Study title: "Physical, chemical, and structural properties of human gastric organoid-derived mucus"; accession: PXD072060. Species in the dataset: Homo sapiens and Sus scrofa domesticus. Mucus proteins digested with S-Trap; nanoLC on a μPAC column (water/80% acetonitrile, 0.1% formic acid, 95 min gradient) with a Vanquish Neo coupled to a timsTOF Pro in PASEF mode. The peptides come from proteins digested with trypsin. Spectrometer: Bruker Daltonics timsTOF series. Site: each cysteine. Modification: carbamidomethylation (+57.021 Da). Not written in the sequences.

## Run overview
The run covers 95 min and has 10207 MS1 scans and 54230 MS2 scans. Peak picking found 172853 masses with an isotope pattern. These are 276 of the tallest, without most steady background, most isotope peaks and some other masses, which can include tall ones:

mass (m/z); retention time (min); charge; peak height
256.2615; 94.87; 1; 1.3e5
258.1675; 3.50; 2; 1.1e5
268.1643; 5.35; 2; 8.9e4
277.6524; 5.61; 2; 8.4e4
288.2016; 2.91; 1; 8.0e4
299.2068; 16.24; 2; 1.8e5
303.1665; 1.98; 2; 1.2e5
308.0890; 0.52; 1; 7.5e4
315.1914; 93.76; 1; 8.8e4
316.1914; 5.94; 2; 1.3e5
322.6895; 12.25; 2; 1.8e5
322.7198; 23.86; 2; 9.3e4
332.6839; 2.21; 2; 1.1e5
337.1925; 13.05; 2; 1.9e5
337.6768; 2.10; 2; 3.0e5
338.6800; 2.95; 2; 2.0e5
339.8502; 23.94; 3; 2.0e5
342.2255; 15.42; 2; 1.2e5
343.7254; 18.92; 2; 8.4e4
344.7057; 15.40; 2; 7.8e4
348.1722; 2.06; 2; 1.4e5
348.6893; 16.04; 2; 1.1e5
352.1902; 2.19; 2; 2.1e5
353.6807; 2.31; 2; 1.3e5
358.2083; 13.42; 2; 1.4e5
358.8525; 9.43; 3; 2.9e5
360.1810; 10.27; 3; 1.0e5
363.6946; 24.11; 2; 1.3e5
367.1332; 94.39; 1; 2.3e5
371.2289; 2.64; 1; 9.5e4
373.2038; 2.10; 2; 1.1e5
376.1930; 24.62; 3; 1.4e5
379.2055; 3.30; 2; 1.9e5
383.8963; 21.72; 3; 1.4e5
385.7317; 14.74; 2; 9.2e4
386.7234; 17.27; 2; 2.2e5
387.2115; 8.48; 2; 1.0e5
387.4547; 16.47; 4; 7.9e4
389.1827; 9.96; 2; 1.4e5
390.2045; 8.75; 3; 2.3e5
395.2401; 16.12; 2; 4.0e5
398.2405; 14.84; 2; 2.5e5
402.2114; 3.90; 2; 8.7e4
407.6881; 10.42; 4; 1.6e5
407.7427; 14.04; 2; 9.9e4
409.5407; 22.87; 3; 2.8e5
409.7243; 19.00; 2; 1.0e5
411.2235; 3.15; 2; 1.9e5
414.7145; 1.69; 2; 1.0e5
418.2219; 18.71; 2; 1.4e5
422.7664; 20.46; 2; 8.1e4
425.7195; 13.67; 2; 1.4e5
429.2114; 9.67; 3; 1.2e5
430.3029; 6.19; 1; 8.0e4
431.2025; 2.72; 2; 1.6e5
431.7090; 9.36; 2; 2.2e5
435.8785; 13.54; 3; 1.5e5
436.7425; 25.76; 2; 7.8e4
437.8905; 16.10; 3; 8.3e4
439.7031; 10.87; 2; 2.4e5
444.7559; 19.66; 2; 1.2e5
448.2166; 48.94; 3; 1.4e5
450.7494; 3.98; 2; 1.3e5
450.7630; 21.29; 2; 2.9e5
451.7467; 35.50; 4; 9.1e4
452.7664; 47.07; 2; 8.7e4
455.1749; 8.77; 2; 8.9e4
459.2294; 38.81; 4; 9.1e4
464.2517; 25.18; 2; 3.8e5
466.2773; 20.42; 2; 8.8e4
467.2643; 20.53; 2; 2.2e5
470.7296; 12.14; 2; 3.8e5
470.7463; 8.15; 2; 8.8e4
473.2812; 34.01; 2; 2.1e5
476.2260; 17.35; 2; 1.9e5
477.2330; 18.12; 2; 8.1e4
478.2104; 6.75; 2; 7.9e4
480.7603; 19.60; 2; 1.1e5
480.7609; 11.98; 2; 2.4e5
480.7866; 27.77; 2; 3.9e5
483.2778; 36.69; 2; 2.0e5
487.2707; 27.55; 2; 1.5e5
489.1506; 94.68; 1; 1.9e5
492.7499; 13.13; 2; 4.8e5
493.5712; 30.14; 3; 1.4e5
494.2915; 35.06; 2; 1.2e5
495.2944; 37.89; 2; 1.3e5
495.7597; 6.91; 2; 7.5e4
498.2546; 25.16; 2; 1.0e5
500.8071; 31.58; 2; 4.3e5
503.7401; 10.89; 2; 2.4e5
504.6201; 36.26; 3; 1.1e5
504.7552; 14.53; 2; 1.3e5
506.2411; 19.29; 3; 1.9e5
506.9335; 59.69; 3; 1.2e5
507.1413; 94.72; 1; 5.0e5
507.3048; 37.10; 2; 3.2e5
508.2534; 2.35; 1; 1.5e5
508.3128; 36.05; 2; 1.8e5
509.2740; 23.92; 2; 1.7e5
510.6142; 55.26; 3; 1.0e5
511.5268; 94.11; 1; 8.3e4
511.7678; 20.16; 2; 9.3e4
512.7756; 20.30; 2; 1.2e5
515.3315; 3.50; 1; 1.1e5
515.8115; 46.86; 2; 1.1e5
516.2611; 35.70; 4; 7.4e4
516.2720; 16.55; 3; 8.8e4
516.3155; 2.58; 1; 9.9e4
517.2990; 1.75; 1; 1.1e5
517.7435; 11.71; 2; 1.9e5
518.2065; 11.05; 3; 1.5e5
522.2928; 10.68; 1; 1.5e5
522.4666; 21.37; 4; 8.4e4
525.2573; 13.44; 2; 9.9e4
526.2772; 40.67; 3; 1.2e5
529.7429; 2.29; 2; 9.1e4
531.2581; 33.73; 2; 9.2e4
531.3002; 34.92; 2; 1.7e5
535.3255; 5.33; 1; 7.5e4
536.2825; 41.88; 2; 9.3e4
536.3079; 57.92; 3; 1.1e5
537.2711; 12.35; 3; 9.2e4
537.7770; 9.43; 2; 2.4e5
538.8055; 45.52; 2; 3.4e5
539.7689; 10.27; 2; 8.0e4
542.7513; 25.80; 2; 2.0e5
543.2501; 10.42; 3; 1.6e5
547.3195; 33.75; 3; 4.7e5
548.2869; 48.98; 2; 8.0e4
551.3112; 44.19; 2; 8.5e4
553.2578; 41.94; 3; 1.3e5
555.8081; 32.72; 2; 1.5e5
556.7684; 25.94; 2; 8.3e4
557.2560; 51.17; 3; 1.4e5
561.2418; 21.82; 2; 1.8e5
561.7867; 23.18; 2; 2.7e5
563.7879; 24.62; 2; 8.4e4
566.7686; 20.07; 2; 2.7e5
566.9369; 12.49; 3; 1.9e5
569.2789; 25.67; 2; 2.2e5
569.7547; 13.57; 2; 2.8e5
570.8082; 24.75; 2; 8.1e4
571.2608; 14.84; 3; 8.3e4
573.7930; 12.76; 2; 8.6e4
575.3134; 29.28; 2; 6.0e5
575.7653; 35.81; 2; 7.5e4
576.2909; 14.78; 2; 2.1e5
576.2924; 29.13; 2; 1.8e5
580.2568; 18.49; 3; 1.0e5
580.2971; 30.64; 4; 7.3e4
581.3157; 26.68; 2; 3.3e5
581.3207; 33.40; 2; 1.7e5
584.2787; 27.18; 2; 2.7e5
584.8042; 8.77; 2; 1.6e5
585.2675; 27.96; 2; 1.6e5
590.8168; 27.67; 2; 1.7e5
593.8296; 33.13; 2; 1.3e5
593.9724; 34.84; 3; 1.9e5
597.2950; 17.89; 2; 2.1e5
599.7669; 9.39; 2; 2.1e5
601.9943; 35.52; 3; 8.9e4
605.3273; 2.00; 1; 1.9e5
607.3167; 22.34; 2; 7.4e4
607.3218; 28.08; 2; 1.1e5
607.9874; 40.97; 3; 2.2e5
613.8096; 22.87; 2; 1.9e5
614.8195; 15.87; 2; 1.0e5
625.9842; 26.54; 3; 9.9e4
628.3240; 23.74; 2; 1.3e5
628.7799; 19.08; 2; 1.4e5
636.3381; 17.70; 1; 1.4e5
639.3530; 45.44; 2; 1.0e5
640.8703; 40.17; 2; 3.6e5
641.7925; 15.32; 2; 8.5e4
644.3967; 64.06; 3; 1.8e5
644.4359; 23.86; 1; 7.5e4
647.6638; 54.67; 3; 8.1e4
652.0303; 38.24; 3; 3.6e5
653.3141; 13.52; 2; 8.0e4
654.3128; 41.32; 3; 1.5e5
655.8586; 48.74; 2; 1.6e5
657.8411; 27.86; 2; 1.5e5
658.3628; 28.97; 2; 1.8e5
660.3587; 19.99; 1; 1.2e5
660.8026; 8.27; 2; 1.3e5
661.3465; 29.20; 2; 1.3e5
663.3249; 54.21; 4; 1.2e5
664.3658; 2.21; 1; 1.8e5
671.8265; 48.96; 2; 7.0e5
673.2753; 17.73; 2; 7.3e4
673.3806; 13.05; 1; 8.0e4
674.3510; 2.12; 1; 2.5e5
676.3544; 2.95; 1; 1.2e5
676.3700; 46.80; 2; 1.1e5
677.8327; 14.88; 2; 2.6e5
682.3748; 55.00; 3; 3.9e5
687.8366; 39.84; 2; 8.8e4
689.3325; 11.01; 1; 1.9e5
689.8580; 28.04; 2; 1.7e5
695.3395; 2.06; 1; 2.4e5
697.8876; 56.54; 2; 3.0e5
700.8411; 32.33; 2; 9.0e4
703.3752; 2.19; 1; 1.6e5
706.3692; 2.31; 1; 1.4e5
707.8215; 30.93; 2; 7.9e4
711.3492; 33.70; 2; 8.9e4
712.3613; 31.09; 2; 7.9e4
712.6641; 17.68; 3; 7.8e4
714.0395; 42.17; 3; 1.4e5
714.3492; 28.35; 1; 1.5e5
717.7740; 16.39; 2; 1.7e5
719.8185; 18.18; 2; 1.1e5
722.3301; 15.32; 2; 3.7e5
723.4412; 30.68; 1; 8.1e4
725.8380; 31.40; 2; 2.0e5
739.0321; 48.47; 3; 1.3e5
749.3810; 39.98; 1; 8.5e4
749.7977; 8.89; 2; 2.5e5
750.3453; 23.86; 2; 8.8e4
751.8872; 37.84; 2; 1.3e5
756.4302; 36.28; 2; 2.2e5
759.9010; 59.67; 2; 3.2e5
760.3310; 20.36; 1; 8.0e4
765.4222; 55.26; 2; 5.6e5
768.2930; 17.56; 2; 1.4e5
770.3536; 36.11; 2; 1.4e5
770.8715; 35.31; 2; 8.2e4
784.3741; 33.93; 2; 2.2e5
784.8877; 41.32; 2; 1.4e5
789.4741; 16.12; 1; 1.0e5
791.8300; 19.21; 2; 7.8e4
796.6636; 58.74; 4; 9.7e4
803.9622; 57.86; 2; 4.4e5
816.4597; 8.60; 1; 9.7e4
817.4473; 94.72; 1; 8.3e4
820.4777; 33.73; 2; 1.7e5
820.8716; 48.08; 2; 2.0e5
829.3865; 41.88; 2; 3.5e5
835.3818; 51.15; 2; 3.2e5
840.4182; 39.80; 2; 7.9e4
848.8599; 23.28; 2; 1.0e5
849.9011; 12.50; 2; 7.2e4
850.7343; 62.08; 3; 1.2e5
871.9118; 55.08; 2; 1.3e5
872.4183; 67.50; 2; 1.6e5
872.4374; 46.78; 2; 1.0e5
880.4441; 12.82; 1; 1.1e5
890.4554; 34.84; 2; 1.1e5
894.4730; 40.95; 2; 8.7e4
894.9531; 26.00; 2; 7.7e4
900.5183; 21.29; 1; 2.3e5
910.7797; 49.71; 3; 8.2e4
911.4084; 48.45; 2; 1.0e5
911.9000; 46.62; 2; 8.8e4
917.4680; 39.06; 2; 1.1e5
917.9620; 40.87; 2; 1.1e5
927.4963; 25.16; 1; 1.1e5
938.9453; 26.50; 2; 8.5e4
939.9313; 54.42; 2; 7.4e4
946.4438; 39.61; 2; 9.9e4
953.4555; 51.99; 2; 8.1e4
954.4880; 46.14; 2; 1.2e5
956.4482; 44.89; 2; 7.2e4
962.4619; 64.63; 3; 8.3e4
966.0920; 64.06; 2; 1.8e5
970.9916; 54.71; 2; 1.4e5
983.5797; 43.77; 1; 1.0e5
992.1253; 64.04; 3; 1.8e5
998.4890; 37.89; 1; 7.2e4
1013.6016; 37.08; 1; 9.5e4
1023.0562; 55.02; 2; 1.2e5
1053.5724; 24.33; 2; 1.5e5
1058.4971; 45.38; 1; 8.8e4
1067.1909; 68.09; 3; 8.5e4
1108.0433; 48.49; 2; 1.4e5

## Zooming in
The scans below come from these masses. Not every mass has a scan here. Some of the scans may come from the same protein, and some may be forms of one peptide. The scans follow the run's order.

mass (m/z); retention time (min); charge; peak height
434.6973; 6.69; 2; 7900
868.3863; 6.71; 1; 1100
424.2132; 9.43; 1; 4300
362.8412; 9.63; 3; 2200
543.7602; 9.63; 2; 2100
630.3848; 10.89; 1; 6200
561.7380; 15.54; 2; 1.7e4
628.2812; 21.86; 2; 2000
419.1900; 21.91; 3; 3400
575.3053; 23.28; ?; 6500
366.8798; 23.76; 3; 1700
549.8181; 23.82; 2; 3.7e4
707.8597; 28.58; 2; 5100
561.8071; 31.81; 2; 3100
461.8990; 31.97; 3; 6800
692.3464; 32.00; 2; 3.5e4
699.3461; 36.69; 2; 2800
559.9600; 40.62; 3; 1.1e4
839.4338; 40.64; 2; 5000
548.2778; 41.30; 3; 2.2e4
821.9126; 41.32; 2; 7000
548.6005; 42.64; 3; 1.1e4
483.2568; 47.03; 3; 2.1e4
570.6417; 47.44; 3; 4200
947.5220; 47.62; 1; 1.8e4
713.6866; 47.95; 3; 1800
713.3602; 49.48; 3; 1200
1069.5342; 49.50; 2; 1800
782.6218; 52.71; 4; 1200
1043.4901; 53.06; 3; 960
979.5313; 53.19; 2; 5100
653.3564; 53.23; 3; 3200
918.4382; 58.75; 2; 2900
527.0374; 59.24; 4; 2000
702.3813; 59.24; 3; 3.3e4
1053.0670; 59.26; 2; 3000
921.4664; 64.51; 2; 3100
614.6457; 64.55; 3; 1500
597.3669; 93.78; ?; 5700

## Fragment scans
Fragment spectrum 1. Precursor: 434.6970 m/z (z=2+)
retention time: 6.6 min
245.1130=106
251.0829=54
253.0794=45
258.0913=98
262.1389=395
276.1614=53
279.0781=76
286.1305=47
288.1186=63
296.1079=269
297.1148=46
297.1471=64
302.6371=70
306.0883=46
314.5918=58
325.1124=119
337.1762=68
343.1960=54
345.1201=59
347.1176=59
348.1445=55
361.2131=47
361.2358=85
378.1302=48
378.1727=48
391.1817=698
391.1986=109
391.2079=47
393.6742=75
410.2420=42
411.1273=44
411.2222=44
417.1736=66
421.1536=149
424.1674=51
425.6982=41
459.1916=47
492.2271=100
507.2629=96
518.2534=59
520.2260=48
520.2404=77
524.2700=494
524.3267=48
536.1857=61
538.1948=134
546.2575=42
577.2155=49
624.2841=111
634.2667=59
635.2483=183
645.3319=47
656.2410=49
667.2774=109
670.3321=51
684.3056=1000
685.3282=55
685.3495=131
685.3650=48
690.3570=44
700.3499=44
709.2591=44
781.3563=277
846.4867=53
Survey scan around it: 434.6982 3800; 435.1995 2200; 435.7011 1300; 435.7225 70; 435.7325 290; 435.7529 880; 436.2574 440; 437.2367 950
ID: SPCYVDK, very high, 99%
Peak assignments: 245.1130 is y2-NH3, 258.0913 is int. PC, 262.1389 is y2, 343.1960 is y3-H2O, 345.1201 is b3, 361.2131 is y3, 391.1817 is y6++, 421.1536 is int. PCY, 425.6982 is precursor-H2O++, 520.2260 is int. PCYV, 524.2700 is y4, 538.1948 is int. CYVD, 635.2483 is int. PCYVD, 667.2774 is y5-NH3, 684.3056 is y5, 781.3563 is y6

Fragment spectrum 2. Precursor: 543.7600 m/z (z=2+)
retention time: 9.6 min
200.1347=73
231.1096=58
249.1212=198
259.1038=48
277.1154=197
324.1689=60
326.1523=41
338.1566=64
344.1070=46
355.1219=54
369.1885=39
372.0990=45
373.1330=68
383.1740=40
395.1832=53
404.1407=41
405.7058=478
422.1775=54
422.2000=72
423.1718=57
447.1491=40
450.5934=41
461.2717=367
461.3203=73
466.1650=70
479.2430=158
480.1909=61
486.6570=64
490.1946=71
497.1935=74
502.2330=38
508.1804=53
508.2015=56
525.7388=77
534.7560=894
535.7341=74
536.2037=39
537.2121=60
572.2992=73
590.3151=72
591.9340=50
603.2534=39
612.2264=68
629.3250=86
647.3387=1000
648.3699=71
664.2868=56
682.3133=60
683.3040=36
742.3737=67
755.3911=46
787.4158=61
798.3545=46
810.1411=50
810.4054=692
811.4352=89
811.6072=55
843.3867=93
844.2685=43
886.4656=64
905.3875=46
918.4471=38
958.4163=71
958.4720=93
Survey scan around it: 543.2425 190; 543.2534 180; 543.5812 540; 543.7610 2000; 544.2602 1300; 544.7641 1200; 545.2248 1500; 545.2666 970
ID: EFYGEDAKK, very high, 99%
Peak assignments: 249.1212 is a2, 259.1038 is b2-H2O, 277.1154 is b2, 324.1689 is y6++, 373.1330 is int. GEDA, 405.7058 is y7++, 422.1775 is b3-H2O, 461.2717 is y4, 479.2430 is y8++, 497.1935 is b4, 534.7560 is precursor-H2O++, 572.2992 is y5-H2O, 590.3151 is y5, 629.3250 is y6-H2O, 647.3387 is y6, 810.4054 is y7

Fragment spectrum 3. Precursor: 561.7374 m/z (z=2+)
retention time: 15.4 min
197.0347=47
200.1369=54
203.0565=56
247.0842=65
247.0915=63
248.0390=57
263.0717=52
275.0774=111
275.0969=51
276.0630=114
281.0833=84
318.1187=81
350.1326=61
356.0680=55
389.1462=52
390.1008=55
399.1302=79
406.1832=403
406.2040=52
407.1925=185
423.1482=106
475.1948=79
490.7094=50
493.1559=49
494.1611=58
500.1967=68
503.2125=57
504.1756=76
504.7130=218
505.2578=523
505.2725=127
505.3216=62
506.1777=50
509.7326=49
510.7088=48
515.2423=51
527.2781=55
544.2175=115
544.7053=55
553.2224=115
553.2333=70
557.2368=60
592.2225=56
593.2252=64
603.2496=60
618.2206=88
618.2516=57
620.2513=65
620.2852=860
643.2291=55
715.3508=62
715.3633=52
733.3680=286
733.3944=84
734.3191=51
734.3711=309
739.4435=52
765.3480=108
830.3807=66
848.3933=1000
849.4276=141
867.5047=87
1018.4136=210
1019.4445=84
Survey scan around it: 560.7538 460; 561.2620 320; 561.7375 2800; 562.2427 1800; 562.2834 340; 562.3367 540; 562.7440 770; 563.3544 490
ID: NCDLDVACR, very high, 99%
Peak assignments: 247.0842 is a2, 275.0774 is b2, 276.0630 is int. CD, 318.1187 is y2-NH3, 389.1462 is int. CDL, 390.1008 is b3, 406.1832 is y3, 504.1756 is int. CDLD, 504.7130 is y8++, 505.2578 is y4, 553.2224 is precursor-NH3++, 603.2496 is y5-NH3, 618.2206 is b5, 620.2852 is y5, 715.3508 is y6-H2O, 733.3680 is y6, 830.3807 is y7-H2O, 848.3933 is y7

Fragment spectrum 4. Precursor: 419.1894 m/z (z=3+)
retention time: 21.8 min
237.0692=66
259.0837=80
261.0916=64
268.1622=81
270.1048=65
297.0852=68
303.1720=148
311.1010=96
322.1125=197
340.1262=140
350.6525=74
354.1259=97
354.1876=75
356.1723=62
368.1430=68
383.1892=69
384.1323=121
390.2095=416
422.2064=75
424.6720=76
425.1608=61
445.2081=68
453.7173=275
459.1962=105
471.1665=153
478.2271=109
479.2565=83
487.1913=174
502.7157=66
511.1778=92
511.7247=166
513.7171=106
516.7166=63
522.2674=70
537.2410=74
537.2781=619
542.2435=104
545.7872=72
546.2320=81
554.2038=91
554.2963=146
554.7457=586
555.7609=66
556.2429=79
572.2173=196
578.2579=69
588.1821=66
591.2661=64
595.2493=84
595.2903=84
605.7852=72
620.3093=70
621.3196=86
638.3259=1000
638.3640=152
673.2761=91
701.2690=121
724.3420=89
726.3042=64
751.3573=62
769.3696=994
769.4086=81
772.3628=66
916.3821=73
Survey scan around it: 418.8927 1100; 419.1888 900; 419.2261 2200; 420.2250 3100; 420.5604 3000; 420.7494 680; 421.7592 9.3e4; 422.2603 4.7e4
ID: FSDHMTFSQR, very high, 99%
Peak assignments: 322.1125 is int. SDH-H2O, 340.1262 is int. SDH, 384.1323 is int. DHM, 390.2095 is y3, 424.6720 is b7-H2O++, 445.2081 is y7-NH3++, 453.7173 is y7++, 459.1962 is a4, 471.1665 is int. SDHM, 487.1913 is b4, 502.7157 is y8-NH3++, 537.2781 is y4, 546.2320 is y9-NH3++, 554.7457 is y9++, 620.3093 is y5-H2O, 638.3259 is y5, 701.2690 is b6-H2O, 751.3573 is y6-H2O, 769.3696 is y6

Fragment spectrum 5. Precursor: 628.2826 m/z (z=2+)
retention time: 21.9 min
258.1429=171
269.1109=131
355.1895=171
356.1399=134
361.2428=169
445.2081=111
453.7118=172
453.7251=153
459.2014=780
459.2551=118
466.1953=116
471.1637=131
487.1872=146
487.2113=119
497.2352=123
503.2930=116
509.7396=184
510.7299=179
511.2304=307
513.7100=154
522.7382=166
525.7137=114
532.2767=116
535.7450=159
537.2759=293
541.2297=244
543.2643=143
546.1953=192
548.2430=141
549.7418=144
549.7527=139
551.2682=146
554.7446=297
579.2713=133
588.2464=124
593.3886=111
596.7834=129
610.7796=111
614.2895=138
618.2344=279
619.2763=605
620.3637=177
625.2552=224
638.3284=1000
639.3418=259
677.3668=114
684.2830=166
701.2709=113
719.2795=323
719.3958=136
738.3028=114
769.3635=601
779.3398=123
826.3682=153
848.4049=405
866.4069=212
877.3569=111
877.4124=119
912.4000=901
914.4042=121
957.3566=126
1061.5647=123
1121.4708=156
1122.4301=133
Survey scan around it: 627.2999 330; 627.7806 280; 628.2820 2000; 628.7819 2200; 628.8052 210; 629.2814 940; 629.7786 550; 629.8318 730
The same neutral mass as scan 4, in a different charge state and at about the same time. Shared peaks include that scan's b4, y4, y5, y6, y7++ and y9++.
ID: FSDHMTFSQR, very high, 99%
Peak assignments: 445.2081 is y7-NH3++, 453.7118 is y7++, 471.1637 is int. SDHM, 487.1872 is b4, 511.2304 is y8++, 537.2759 is y4, 541.2297 is b9++, 554.7446 is y9++, 618.2344 is b5, 619.2763 is precursor-H2O++, 638.3284 is y5, 701.2709 is b6-H2O, 719.2795 is b6, 769.3635 is y6

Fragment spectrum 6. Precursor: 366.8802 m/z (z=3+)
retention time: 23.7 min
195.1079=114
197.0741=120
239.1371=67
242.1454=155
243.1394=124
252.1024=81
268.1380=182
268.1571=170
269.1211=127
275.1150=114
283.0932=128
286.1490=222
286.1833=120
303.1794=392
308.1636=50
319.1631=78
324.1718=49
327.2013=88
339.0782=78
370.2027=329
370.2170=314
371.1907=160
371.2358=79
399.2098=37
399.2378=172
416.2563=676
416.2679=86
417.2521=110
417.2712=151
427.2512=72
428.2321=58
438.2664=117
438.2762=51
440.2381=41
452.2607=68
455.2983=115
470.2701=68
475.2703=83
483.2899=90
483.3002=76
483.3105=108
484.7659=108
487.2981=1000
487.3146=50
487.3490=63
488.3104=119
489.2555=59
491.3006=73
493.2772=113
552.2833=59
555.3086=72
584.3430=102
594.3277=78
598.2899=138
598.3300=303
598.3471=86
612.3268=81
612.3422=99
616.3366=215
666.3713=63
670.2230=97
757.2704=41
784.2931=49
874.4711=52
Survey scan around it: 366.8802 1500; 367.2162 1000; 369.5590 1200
ID: IQQLEALQR, very high, 99%
Peak assignments: 242.1454 is b2, 286.1490 is y2-NH3, 303.1794 is y2, 370.2027 is b3, 371.1907 is int. QLE, 399.2378 is y3-NH3, 416.2563 is y3, 427.2512 is int. LEAL, 455.2983 is a4, 470.2701 is y4-NH3, 483.2899 is b4, 484.7659 is y8-NH3++, 487.2981 is y4, 493.2772 is y8++, 594.3277 is b5-H2O, 598.3300 is y5-H2O, 612.3422 is b5, 616.3366 is y5

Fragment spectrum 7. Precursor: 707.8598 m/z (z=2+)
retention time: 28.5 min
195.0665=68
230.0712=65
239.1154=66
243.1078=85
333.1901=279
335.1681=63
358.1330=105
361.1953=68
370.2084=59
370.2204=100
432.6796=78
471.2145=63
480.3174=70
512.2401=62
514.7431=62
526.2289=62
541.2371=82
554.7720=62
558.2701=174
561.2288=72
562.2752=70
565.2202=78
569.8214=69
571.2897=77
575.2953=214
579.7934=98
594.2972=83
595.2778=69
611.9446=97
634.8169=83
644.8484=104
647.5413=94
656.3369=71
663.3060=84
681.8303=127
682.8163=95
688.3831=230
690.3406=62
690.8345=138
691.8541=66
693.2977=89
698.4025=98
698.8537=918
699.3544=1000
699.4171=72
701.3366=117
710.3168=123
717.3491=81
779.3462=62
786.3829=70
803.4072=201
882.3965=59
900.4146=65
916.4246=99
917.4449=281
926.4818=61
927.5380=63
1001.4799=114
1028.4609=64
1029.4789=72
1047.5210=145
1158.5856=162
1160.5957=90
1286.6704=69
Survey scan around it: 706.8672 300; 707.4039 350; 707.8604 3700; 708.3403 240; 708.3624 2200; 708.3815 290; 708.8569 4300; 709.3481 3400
ID: QQIQNDLNQWK, very high, 99%
Peak assignments: 239.1154 is b2-H2O, 243.1078 is int. QN, 333.1901 is y2, 358.1330 is int. QND, 370.2084 is b3, 514.7431 is y8-NH3++, 558.2701 is y4-NH3, 571.2897 is y9-NH3++, 575.2953 is y4, 579.7934 is y9++, 594.2972 is b5-H2O, 595.2778 is b5-NH3, 634.8169 is y10-H2O++, 688.3831 is y5, 698.8537 is precursor-H2O++, 699.3544 is precursor-NH3++, 710.3168 is b6-NH3, 786.3829 is y6-NH3, 803.4072 is y6, 900.4146 is y7-NH3, 917.4449 is y7, 1028.4609 is y8-NH3, 1158.5856 is y9, 1286.6704 is y10

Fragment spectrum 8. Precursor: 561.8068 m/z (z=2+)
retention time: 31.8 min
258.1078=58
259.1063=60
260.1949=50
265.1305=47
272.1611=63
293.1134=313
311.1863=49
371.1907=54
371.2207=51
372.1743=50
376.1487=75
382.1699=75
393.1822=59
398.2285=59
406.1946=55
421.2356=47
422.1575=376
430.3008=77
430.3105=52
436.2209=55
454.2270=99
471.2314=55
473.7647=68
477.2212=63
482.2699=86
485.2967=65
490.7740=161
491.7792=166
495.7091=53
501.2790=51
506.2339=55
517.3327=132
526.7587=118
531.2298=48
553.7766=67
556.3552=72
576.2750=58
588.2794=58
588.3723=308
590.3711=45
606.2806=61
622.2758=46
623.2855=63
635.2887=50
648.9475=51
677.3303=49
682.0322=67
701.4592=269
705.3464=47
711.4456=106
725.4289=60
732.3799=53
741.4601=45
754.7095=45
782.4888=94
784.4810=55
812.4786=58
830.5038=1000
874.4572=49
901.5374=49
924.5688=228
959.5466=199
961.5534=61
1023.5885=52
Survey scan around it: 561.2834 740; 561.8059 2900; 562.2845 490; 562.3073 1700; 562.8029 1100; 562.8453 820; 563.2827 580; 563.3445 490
ID: YEELASAVLK, very high, 99%
Peak assignments: 260.1949 is y2, 272.1611 is int. LAS, 293.1134 is b2, 422.1575 is b3, 430.3008 is y4, 517.3327 is y5, 588.3723 is y6, 606.2806 is b5, 701.4592 is y7, 812.4786 is y8-H2O, 830.5038 is y8, 959.5466 is y9

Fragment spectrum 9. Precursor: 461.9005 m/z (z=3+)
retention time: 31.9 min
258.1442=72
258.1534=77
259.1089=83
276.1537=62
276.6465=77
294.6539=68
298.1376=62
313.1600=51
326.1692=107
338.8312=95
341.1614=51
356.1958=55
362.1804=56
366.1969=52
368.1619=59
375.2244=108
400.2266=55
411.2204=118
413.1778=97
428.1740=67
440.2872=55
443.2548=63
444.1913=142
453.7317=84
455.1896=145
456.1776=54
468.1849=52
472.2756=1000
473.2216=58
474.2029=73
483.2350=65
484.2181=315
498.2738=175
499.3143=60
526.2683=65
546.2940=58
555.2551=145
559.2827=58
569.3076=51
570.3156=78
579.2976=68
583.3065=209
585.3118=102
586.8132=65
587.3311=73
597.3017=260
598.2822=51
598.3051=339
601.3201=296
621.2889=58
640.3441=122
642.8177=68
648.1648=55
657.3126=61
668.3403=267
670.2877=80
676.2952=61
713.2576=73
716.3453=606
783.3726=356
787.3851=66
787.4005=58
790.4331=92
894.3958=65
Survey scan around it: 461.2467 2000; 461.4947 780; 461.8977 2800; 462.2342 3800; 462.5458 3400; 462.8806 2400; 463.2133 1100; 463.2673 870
ID: LPEWAADEPVEK, very high, 99%
Peak assignments: 258.1442 is y2-H2O, 276.1537 is y2, 326.1692 is int. EPV, 375.2244 is y3, 444.1913 is int. WAAD, 472.2756 is y4, 484.2181 is int. PEWA, 498.2738 is a4, 526.2683 is b4, 555.2551 is int. PEWAA, 569.3076 is a5, 579.2976 is b5-H2O, 583.3065 is y5-H2O, 597.3017 is b5, 601.3201 is y5, 640.3441 is a6, 668.3403 is b6, 670.2877 is int. PEWAAD, 716.3453 is y6, 783.3726 is b7, 787.3851 is y7, 894.3958 is b8-H2O

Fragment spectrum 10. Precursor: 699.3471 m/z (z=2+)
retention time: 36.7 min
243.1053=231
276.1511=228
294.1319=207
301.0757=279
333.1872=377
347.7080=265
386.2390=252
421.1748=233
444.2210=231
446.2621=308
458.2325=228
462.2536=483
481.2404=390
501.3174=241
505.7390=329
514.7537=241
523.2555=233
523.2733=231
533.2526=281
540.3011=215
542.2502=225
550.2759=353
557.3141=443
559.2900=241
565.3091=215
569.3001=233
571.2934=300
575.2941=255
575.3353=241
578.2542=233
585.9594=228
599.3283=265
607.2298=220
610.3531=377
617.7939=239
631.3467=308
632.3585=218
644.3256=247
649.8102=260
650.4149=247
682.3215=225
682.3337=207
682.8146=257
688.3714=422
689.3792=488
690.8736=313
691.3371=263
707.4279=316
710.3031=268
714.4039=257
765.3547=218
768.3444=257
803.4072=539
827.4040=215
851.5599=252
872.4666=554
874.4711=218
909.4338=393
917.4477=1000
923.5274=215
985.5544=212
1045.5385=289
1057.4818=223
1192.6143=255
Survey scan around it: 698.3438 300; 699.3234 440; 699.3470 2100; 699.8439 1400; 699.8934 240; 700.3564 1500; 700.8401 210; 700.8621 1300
ID: Q(-nh3)QIQNDLNQWK, very low, 30% / QQ(-nh3)IQNDLNQWK, very low, 30% / QQIQ(-nh3)NDLNQWK, very low, 15%
Peak assignments (best match): 333.1872 is y2, 444.2210 is y3-NH3, 481.2404 is b4, 514.7537 is y8-NH3++, 523.2555 is y8++, 571.2934 is y9-NH3++, 575.2941 is y4, 578.2542 is b5-NH3, 688.3714 is y5, 710.3031 is b6, 803.4072 is y6, 917.4477 is y7

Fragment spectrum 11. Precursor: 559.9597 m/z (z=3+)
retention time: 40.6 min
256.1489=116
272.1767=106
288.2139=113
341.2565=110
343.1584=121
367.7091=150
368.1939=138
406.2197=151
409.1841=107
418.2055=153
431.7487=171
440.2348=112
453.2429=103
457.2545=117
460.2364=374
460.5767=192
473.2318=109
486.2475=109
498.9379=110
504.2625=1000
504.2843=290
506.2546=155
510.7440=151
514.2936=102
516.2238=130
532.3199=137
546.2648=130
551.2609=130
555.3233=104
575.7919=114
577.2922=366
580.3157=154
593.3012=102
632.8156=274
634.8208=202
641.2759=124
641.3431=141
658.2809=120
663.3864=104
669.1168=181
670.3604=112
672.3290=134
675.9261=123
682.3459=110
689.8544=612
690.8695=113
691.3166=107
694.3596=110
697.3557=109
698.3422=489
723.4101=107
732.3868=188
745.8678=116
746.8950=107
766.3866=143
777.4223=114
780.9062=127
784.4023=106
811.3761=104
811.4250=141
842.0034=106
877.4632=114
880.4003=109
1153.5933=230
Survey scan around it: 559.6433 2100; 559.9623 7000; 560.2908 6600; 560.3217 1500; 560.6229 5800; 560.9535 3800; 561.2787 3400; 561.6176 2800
ID: WLPQNDLLGHPMTR, high, 90%
Peak assignments: 272.1767 is a2, 406.2197 is y7++, 460.2364 is y12+++, 486.2475 is y4-H2O, 504.2625 is y4, 577.2922 is y10++, 632.8156 is y11-NH3++, 689.8544 is y12++, 698.3422 is y6, 811.4250 is y7, 1153.5933 is y10

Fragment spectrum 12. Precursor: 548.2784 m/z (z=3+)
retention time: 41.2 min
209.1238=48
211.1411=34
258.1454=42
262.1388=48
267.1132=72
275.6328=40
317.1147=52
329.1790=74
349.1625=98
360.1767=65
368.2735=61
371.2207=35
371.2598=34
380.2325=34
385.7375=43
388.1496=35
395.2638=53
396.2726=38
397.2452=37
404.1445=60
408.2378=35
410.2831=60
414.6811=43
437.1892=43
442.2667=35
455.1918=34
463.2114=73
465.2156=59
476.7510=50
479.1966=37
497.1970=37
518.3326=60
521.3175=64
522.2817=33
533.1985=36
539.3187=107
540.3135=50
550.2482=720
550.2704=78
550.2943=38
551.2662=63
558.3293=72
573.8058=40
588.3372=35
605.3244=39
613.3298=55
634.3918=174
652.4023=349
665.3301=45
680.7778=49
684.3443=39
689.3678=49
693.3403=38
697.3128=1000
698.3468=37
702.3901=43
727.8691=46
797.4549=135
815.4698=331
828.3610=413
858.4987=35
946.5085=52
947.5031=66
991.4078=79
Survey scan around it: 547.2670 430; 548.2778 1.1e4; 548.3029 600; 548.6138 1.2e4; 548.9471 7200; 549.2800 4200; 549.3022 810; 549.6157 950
ID: EKPLALYMFSSNDK, very high, 99%
Peak assignments: 258.1454 is b2, 262.1388 is y2, 267.1132 is y5-NH3++, 349.1625 is y6++, 395.2638 is int. PLAL, 404.1445 is int. SSND, 408.2378 is b7++, 414.6811 is y7++, 463.2114 is y4, 521.3175 is b5-H2O, 539.3187 is b5, 550.2482 is y5, 558.3293 is int. PLALY, 634.3918 is b6-H2O, 652.4023 is b6, 684.3443 is y12-H2O++, 689.3678 is int. PLALYM, 693.3403 is y12++, 697.3128 is y6, 797.4549 is b7-H2O, 815.4698 is b7, 828.3610 is y7, 946.5085 is b8, 991.4078 is y8

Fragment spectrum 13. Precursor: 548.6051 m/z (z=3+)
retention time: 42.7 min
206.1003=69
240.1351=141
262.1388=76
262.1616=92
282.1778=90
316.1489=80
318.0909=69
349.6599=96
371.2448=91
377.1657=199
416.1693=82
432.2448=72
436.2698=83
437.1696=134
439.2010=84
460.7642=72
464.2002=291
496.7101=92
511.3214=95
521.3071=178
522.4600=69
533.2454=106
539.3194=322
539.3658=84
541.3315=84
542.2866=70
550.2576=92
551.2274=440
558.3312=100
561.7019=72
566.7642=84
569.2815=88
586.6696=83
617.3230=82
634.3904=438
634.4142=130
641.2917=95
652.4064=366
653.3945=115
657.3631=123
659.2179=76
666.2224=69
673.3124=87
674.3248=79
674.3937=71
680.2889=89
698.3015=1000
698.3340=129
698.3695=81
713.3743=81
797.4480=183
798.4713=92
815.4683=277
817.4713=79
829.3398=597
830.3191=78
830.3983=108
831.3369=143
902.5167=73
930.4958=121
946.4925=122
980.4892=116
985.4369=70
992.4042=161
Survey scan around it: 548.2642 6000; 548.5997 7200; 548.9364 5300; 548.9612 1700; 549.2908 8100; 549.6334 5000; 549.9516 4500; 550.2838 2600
Compared with scan 12, this peptide measures about 0.98 Da heavier. The peaks in common include scan 12's b5, b6, b7, b8 and y2. Moved by the same mass, divided by the ion's charge: that scan's y4 to 464.2002, y5 to 551.2274, y6 to 698.3015, y6++ to 349.6599, y7 to 829.3398.
ID: EKPLALYMFSSN(deam)DK, very high, 98%
Peak assignments: 240.1351 is b2-H2O, 262.1388 is y2, 318.0909 is int. SN(deam)D, 349.6599 is y6++, 377.1657 is y3, 437.1696 is int. FSSN(deam), 464.2002 is y4, 496.7101 is y8++, 511.3214 is a5, 521.3071 is b5-H2O, 539.3194 is b5, 551.2274 is y5, 558.3312 is int. PLALY, 634.3904 is b6-H2O, 652.4064 is b6, 680.2889 is y6-H2O, 698.3015 is y6, 797.4480 is b7-H2O, 815.4683 is b7, 829.3398 is y7, 946.4925 is b8, 992.4042 is y8

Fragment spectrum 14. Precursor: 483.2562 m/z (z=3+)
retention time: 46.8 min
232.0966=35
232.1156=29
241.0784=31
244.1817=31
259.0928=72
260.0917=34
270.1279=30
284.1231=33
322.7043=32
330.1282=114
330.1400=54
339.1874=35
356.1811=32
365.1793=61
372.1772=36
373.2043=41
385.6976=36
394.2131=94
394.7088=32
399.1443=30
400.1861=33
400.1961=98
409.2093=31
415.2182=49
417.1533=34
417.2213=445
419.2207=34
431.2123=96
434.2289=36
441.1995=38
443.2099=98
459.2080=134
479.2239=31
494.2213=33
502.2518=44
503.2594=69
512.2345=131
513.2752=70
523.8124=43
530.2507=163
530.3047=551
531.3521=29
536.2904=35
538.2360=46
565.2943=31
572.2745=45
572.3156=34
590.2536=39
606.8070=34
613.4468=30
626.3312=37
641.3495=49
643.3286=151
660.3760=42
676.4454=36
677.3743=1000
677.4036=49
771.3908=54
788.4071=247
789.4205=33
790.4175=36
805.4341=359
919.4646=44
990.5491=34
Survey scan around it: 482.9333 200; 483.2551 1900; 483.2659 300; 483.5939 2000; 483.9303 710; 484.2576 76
ID: SLEEAIQFINQR, very high, 99%
Peak assignments: 259.0928 is int. EE, 330.1282 is int. EEA, 339.1874 is y5++, 372.1772 is int. LEE, 394.7088 is y6-NH3++, 400.1961 is y3-NH3, 417.2213 is y3, 431.2123 is a4, 441.1995 is b4-H2O, 459.2080 is b4, 502.2518 is a5, 503.2594 is int. QFIN, 512.2345 is b5-H2O, 513.2752 is y4-NH3, 530.2507 is b5, 530.3047 is y4, 643.3286 is b6, 677.3743 is y5, 771.3908 is b7, 788.4071 is y6-NH3, 805.4341 is y6

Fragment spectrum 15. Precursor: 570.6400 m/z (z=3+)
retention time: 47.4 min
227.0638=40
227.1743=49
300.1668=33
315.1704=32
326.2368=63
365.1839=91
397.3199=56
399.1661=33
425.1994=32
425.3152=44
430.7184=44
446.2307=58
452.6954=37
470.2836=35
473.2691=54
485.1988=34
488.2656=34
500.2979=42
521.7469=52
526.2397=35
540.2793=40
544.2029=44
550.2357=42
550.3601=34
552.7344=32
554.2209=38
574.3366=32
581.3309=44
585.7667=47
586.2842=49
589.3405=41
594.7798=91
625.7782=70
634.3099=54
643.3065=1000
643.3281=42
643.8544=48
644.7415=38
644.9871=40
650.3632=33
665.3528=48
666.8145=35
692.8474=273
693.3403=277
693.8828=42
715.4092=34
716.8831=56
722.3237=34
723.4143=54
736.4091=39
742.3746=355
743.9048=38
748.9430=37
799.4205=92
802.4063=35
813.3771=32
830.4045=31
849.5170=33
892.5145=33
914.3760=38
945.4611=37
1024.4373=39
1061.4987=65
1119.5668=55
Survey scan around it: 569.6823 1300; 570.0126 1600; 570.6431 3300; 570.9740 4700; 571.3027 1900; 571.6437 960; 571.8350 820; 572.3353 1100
ID: LLVVPQDGSHWLSMK, very high, 99%
Peak assignments: 227.1743 is b2, 365.1839 is y3, 397.3199 is a4, 425.3152 is b4, 485.1988 is int. PQDGS, 521.7469 is y9-H2O++, 585.7667 is y10-H2O++, 594.7798 is y10++, 634.3099 is y11-H2O++, 643.3065 is y11++, 692.8474 is y12++, 716.8831 is b13++, 742.3746 is y13++, 945.4611 is y8

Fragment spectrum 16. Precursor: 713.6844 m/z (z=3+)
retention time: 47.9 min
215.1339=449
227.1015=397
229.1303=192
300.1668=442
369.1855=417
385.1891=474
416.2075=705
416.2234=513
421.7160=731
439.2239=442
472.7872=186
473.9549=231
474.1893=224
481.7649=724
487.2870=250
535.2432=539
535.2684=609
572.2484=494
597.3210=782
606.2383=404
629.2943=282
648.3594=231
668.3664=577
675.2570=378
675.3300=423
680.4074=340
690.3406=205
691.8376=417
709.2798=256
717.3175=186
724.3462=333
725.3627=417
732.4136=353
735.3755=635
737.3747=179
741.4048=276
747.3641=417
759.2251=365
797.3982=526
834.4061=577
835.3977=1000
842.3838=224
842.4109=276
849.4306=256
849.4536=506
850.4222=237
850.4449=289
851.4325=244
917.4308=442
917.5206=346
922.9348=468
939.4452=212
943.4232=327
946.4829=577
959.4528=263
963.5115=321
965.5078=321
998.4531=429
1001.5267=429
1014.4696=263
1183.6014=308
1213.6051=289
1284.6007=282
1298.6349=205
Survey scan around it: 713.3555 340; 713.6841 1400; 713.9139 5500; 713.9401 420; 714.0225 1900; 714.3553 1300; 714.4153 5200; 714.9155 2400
ID: LENIN(deam)GVTDGYLNSLCTVR, moderate, 70% / LENINGVTDGYLN(deam)SLCTVR, very low, 5%
Peak assignments (best match): 416.2075 is y7-H2O++, 481.7649 is y8++, 535.2684 is y4, 648.3594 is y5, 724.3462 is b7-NH3, 735.3755 is y6, 835.3977 is y15++, 842.4109 is b8, 849.4306 is y7, 939.4452 is b9-H2O, 1014.4696 is b10

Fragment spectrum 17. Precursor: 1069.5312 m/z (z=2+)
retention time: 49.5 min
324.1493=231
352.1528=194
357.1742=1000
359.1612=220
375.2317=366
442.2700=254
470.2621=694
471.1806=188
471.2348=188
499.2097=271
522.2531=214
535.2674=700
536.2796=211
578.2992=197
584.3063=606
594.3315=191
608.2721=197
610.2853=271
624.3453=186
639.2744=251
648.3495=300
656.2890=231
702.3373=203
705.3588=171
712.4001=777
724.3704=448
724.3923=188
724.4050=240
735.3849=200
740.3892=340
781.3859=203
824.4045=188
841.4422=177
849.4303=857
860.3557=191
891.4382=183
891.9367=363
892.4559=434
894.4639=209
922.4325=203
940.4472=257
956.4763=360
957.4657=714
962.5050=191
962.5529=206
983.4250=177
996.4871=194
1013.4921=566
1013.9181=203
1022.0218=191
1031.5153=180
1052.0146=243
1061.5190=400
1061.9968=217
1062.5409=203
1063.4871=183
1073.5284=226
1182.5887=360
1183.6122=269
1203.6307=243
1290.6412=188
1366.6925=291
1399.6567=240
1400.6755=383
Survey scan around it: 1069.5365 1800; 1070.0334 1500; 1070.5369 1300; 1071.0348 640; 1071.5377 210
ID: LENINGVTDGYLNSLCTVR, very high, 99%
Peak assignments: 357.1742 is b3, 375.2317 is y3, 442.2700 is a4, 470.2621 is b4, 535.2674 is y4, 584.3063 is b5, 648.3495 is y5, 712.4001 is a7, 735.3849 is y6, 740.3892 is b7, 824.4045 is b8-NH3, 841.4422 is b8, 849.4303 is y7, 891.4382 is y16++, 891.9367 is y16++ iso1, 956.4763 is b9, 962.5050 is y8, 1013.4921 is b10, 1182.5887 is y10

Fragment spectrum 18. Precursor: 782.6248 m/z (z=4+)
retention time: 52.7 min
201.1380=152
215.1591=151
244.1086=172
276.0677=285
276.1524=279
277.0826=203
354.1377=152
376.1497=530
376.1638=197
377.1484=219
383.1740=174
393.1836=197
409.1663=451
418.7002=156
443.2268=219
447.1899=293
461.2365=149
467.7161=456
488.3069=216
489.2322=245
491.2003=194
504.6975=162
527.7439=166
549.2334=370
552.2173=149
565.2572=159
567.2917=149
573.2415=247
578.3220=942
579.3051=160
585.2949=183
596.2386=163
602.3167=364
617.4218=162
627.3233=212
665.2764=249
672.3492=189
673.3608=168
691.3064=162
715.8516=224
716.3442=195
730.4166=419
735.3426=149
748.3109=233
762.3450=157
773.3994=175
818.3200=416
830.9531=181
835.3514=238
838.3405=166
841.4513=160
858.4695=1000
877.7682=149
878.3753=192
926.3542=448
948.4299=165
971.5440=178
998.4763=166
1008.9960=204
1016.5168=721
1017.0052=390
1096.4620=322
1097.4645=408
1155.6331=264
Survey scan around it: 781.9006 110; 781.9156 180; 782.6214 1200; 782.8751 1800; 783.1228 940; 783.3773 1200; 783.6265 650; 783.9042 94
ID: FMNSGQTCVAPDYILCDPSIQNQIVEK, high, 90%
Peak assignments: 276.1524 is y2, 376.1497 is int. PDY, 443.2268 is int. SIQN, 447.1899 is int. APDY, 488.3069 is y4, 489.2322 is int. PDYI, 578.3220 is y10++, 602.3167 is int. PDYIL, 627.3233 is y11-NH3++, 665.2764 is b6, 715.8516 is y12++, 730.4166 is y6, 748.3109 is b7-H2O, 762.3450 is int. PDYILC, 841.4513 is y7-NH3, 858.4695 is y7, 926.3542 is b8, 971.5440 is y8, 1016.5168 is y17++, 1096.4620 is b10, 1097.4645 is b10 iso1, 1155.6331 is y10

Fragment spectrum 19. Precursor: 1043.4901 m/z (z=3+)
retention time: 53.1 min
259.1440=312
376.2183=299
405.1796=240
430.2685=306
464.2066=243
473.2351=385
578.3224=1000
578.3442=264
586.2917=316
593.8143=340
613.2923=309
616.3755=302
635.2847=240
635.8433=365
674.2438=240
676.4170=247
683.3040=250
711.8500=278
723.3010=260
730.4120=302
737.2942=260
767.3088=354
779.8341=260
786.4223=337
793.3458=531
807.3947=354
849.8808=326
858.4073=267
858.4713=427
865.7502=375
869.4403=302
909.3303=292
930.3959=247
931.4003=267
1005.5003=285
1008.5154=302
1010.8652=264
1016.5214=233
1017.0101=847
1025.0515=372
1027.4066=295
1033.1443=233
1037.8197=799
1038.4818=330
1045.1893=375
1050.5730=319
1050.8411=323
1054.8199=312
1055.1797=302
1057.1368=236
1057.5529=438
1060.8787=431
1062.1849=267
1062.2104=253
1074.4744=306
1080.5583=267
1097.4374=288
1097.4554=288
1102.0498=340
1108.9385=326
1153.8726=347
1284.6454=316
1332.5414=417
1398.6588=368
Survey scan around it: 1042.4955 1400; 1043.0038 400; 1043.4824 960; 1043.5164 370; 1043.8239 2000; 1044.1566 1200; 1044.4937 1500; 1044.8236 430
Against scan 18, this peptide measures about 0.98 Da heavier. Shared peaks include scan 18's y6, y7, y10++ and y17++. Shifted by that mass: that scan's b10 to 1097.4374.
ID: FMN(deam)SGQTCVAPDYILCDPSIQNQIVEK, low, 60% / FMNSGQ(deam)TCVAPDYILCDPSIQNQIVEK, very low, 20%
Peak assignments (best match): 578.3224 is y10++, 616.3755 is y5, 635.8433 is y11++, 730.4120 is y6, 767.3088 is b7, 858.4713 is y7, 909.3303 is b8-H2O, 1016.5214 is y17++, 1037.8197 is precursor-NH3+++, 1097.4374 is b10

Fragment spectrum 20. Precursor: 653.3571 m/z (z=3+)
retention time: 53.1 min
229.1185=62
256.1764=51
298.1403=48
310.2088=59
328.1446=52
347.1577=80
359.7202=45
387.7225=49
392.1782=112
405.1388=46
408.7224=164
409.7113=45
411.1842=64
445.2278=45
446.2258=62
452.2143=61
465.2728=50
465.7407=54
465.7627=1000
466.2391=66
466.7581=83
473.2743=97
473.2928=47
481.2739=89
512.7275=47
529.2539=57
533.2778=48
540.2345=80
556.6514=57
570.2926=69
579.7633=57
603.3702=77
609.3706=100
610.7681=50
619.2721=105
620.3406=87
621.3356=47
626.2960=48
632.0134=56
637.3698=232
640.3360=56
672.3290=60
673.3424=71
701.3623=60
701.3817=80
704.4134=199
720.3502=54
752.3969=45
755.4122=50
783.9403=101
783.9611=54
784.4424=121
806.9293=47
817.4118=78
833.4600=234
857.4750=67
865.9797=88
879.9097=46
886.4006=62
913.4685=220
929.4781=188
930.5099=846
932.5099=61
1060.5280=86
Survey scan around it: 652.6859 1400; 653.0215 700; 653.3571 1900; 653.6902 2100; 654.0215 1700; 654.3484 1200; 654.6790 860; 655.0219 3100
ID: DLYPVINGGVPETTELLK, high, 90%
Peak assignments: 229.1185 is b2, 392.1782 is b3, 408.7224 is y7-NH3++, 445.2278 is int. TTEL, 465.7627 is y8++, 473.2743 is int. LYPV, 481.2739 is int. PVING, 570.2926 is b5-H2O, 603.3702 is y5, 620.3406 is y12-H2O++, 701.3817 is b6, 704.4134 is y6, 783.9403 is y15++, 784.4424 is y15++ iso1, 833.4600 is y7, 929.4781 is b9, 930.5099 is y8

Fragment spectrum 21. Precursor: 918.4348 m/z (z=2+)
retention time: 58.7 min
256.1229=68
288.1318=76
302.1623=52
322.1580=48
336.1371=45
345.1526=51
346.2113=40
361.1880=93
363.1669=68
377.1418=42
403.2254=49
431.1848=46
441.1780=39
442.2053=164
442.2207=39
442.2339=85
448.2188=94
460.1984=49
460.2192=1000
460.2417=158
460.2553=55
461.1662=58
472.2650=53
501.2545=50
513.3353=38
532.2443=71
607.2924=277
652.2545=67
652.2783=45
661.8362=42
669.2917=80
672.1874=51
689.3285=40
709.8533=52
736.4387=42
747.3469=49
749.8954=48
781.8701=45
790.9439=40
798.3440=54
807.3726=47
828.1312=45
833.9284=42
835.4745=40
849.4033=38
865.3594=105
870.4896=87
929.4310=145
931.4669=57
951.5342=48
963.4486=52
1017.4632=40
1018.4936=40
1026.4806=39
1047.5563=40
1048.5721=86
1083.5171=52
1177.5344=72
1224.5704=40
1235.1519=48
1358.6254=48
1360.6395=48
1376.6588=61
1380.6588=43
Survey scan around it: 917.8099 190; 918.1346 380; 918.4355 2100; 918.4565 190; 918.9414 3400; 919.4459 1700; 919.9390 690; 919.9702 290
ID: VNFSPPGDTNSLFPGTW, high, 90%
Peak assignments: 288.1318 is y2-H2O, 345.1526 is y3-H2O, 361.1880 is b3, 363.1669 is y3, 442.2053 is y4-H2O, 448.2188 is b4, 460.2192 is y4, 607.2924 is y5, 1177.5344 is y11-NH3, 1358.6254 is b13-H2O, 1376.6588 is b13

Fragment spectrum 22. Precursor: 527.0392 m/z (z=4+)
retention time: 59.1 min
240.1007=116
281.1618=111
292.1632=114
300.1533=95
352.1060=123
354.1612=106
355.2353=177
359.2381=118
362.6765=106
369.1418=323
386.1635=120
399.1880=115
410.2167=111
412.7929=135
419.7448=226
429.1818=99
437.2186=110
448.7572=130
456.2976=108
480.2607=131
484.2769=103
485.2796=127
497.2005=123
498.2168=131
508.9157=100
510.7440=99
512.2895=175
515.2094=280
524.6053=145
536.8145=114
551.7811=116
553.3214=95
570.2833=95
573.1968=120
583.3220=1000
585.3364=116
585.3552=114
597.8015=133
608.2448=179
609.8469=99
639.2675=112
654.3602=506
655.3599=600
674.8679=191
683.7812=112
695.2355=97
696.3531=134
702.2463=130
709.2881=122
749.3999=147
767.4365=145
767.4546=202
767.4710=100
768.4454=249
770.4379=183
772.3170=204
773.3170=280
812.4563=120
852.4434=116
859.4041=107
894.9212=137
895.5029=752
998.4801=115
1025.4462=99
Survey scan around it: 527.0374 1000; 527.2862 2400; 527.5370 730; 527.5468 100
ID: LIQEQEQELVGALAADLHK, very high, 99%
Peak assignments: 292.1632 is y5++, 355.2353 is b3, 419.7448 is y8++, 437.2186 is int. ADLH, 484.2769 is b4, 512.2895 is y4, 515.2094 is int. QEQE, 583.3220 is y5, 609.8469 is y12-H2O++, 654.3602 is y6, 767.4365 is y7, 895.5029 is y9, 998.4801 is b8

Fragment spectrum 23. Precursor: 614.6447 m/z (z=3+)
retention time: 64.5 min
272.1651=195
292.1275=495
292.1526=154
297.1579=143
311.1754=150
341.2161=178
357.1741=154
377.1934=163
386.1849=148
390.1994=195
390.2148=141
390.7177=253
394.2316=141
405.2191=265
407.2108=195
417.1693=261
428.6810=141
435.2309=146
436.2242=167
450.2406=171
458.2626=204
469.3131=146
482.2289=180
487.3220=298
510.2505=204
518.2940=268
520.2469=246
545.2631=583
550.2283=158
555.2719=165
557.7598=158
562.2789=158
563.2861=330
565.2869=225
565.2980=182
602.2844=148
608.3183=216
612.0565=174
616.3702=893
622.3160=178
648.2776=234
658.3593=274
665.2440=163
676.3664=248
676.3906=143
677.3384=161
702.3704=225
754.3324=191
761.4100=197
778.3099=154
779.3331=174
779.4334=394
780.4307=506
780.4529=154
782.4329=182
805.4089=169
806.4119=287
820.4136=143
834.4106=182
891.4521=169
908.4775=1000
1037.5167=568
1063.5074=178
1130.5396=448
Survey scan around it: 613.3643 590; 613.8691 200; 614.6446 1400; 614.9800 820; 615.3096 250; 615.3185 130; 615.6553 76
ID: SAIYQLEEEYENLLK, very high, 99%
Peak assignments: 272.1651 is b3, 390.2148 is y6++, 435.2309 is b4, 469.3131 is y4-H2O, 487.3220 is y4, 510.2505 is y8-H2O++, 520.2469 is int. YENL, 545.2631 is b5-H2O, 563.2861 is b5, 616.3702 is y5, 658.3593 is b6-H2O, 676.3664 is b6, 761.4100 is y6-H2O, 779.4334 is y6, 805.4089 is b7, 891.4521 is y7-NH3, 908.4775 is y7, 1037.5167 is y8, 1063.5074 is b9

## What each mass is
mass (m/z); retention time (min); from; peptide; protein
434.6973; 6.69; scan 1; SPCYVDK; ALDH3A1
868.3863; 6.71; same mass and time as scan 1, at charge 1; SPCYVDK; ALDH3A1
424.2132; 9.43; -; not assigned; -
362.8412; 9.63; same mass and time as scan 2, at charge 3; EFYGEDAKK; ALDH3A1
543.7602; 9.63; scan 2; EFYGEDAKK; ALDH3A1
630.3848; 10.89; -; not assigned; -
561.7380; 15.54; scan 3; NCDLDVACR; ALDH3A1
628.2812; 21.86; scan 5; FSDHMTFSQR; UGT1A6
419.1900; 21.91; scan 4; FSDHMTFSQR; UGT1A6
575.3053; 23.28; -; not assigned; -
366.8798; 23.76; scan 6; IQQLEALQR; ALDH3A1
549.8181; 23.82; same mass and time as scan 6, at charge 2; IQQLEALQR; ALDH3A1
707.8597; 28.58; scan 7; QQIQNDLNQWK; DSP
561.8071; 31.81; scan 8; YEELASAVLK; UGT1A6
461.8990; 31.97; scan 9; LPEWAADEPVEK; ALDH3A1
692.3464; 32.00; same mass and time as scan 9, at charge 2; LPEWAADEPVEK; ALDH3A1
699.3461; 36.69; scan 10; Q(-nh3)QIQNDLNQWK (only a guess); DSP, if the peptide is right
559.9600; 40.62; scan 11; WLPQNDLLGHPMTR; UGT1A6 (or a close relative)
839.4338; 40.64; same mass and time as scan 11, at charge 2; WLPQNDLLGHPMTR; UGT1A6 (or a close relative)
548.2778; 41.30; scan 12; EKPLALYMFSSNDK; ALDH3A1
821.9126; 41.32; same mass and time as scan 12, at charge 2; EKPLALYMFSSNDK; ALDH3A1
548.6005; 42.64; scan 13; EKPLALYMFSSN(deam)DK; ALDH3A1
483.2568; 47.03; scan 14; SLEEAIQFINQR; ALDH3A1
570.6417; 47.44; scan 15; LLVVPQDGSHWLSMK; UGT1A6
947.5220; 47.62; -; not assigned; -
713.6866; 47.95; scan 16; LENIN(deam)GVTDGYLNSLCTVR (uncertain); DSP, if the peptide is right
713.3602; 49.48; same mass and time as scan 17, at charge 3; LENINGVTDGYLNSLCTVR; DSP
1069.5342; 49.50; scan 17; LENINGVTDGYLNSLCTVR; DSP
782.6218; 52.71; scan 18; FMNSGQTCVAPDYILCDPSIQNQIVEK; ALDH3A1
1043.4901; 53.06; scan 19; FMN(deam)SGQTCVAPDYILCDPSIQNQIVEK (uncertain); ALDH3A1, if the peptide is right
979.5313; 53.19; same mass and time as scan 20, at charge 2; DLYPVINGGVPETTELLK; ALDH3A1
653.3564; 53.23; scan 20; DLYPVINGGVPETTELLK; ALDH3A1
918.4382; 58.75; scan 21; VNFSPPGDTNSLFPGTW; HMGCS2
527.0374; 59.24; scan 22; LIQEQEQELVGALAADLHK; ALDH3A1
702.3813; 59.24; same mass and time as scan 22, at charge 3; LIQEQEQELVGALAADLHK; ALDH3A1
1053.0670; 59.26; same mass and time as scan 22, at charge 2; LIQEQEQELVGALAADLHK; ALDH3A1
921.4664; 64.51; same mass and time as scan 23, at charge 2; SAIYQLEEEYENLLK; DSP
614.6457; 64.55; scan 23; SAIYQLEEEYENLLK; DSP
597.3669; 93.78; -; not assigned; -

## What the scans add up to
- Scans 1, 2, 3, 6, 9, 12, 13, 14, 18, 20 and 22: 10 peptides of Aldehyde dehydrogenase, dimeric NADP-preferring (ALDH3A1, P30838). These scans cover residues 27-54, 78-89, 161-178, 215-230, 237-263, 270-278 and 347-372 of its 453 residues. Scan 19 may belong here too.
- Scans 4, 5, 8, 11 and 15: 4 peptides of UDP-glucuronosyltransferase 1A6 (UGT1A6, P19224). These scans cover residues 29-43, 199-208, 229-238 and 353-366 of its 532 residues. 1 of the peptides could also come from a close relative.
- Scans 7, 17 and 23: 3 peptides of Desmoplakin (DSP, P15924). These scans cover residues 246-260, 753-771 and 1858-1868 of its 2871 residues. Scans 10 and 16 may belong here too.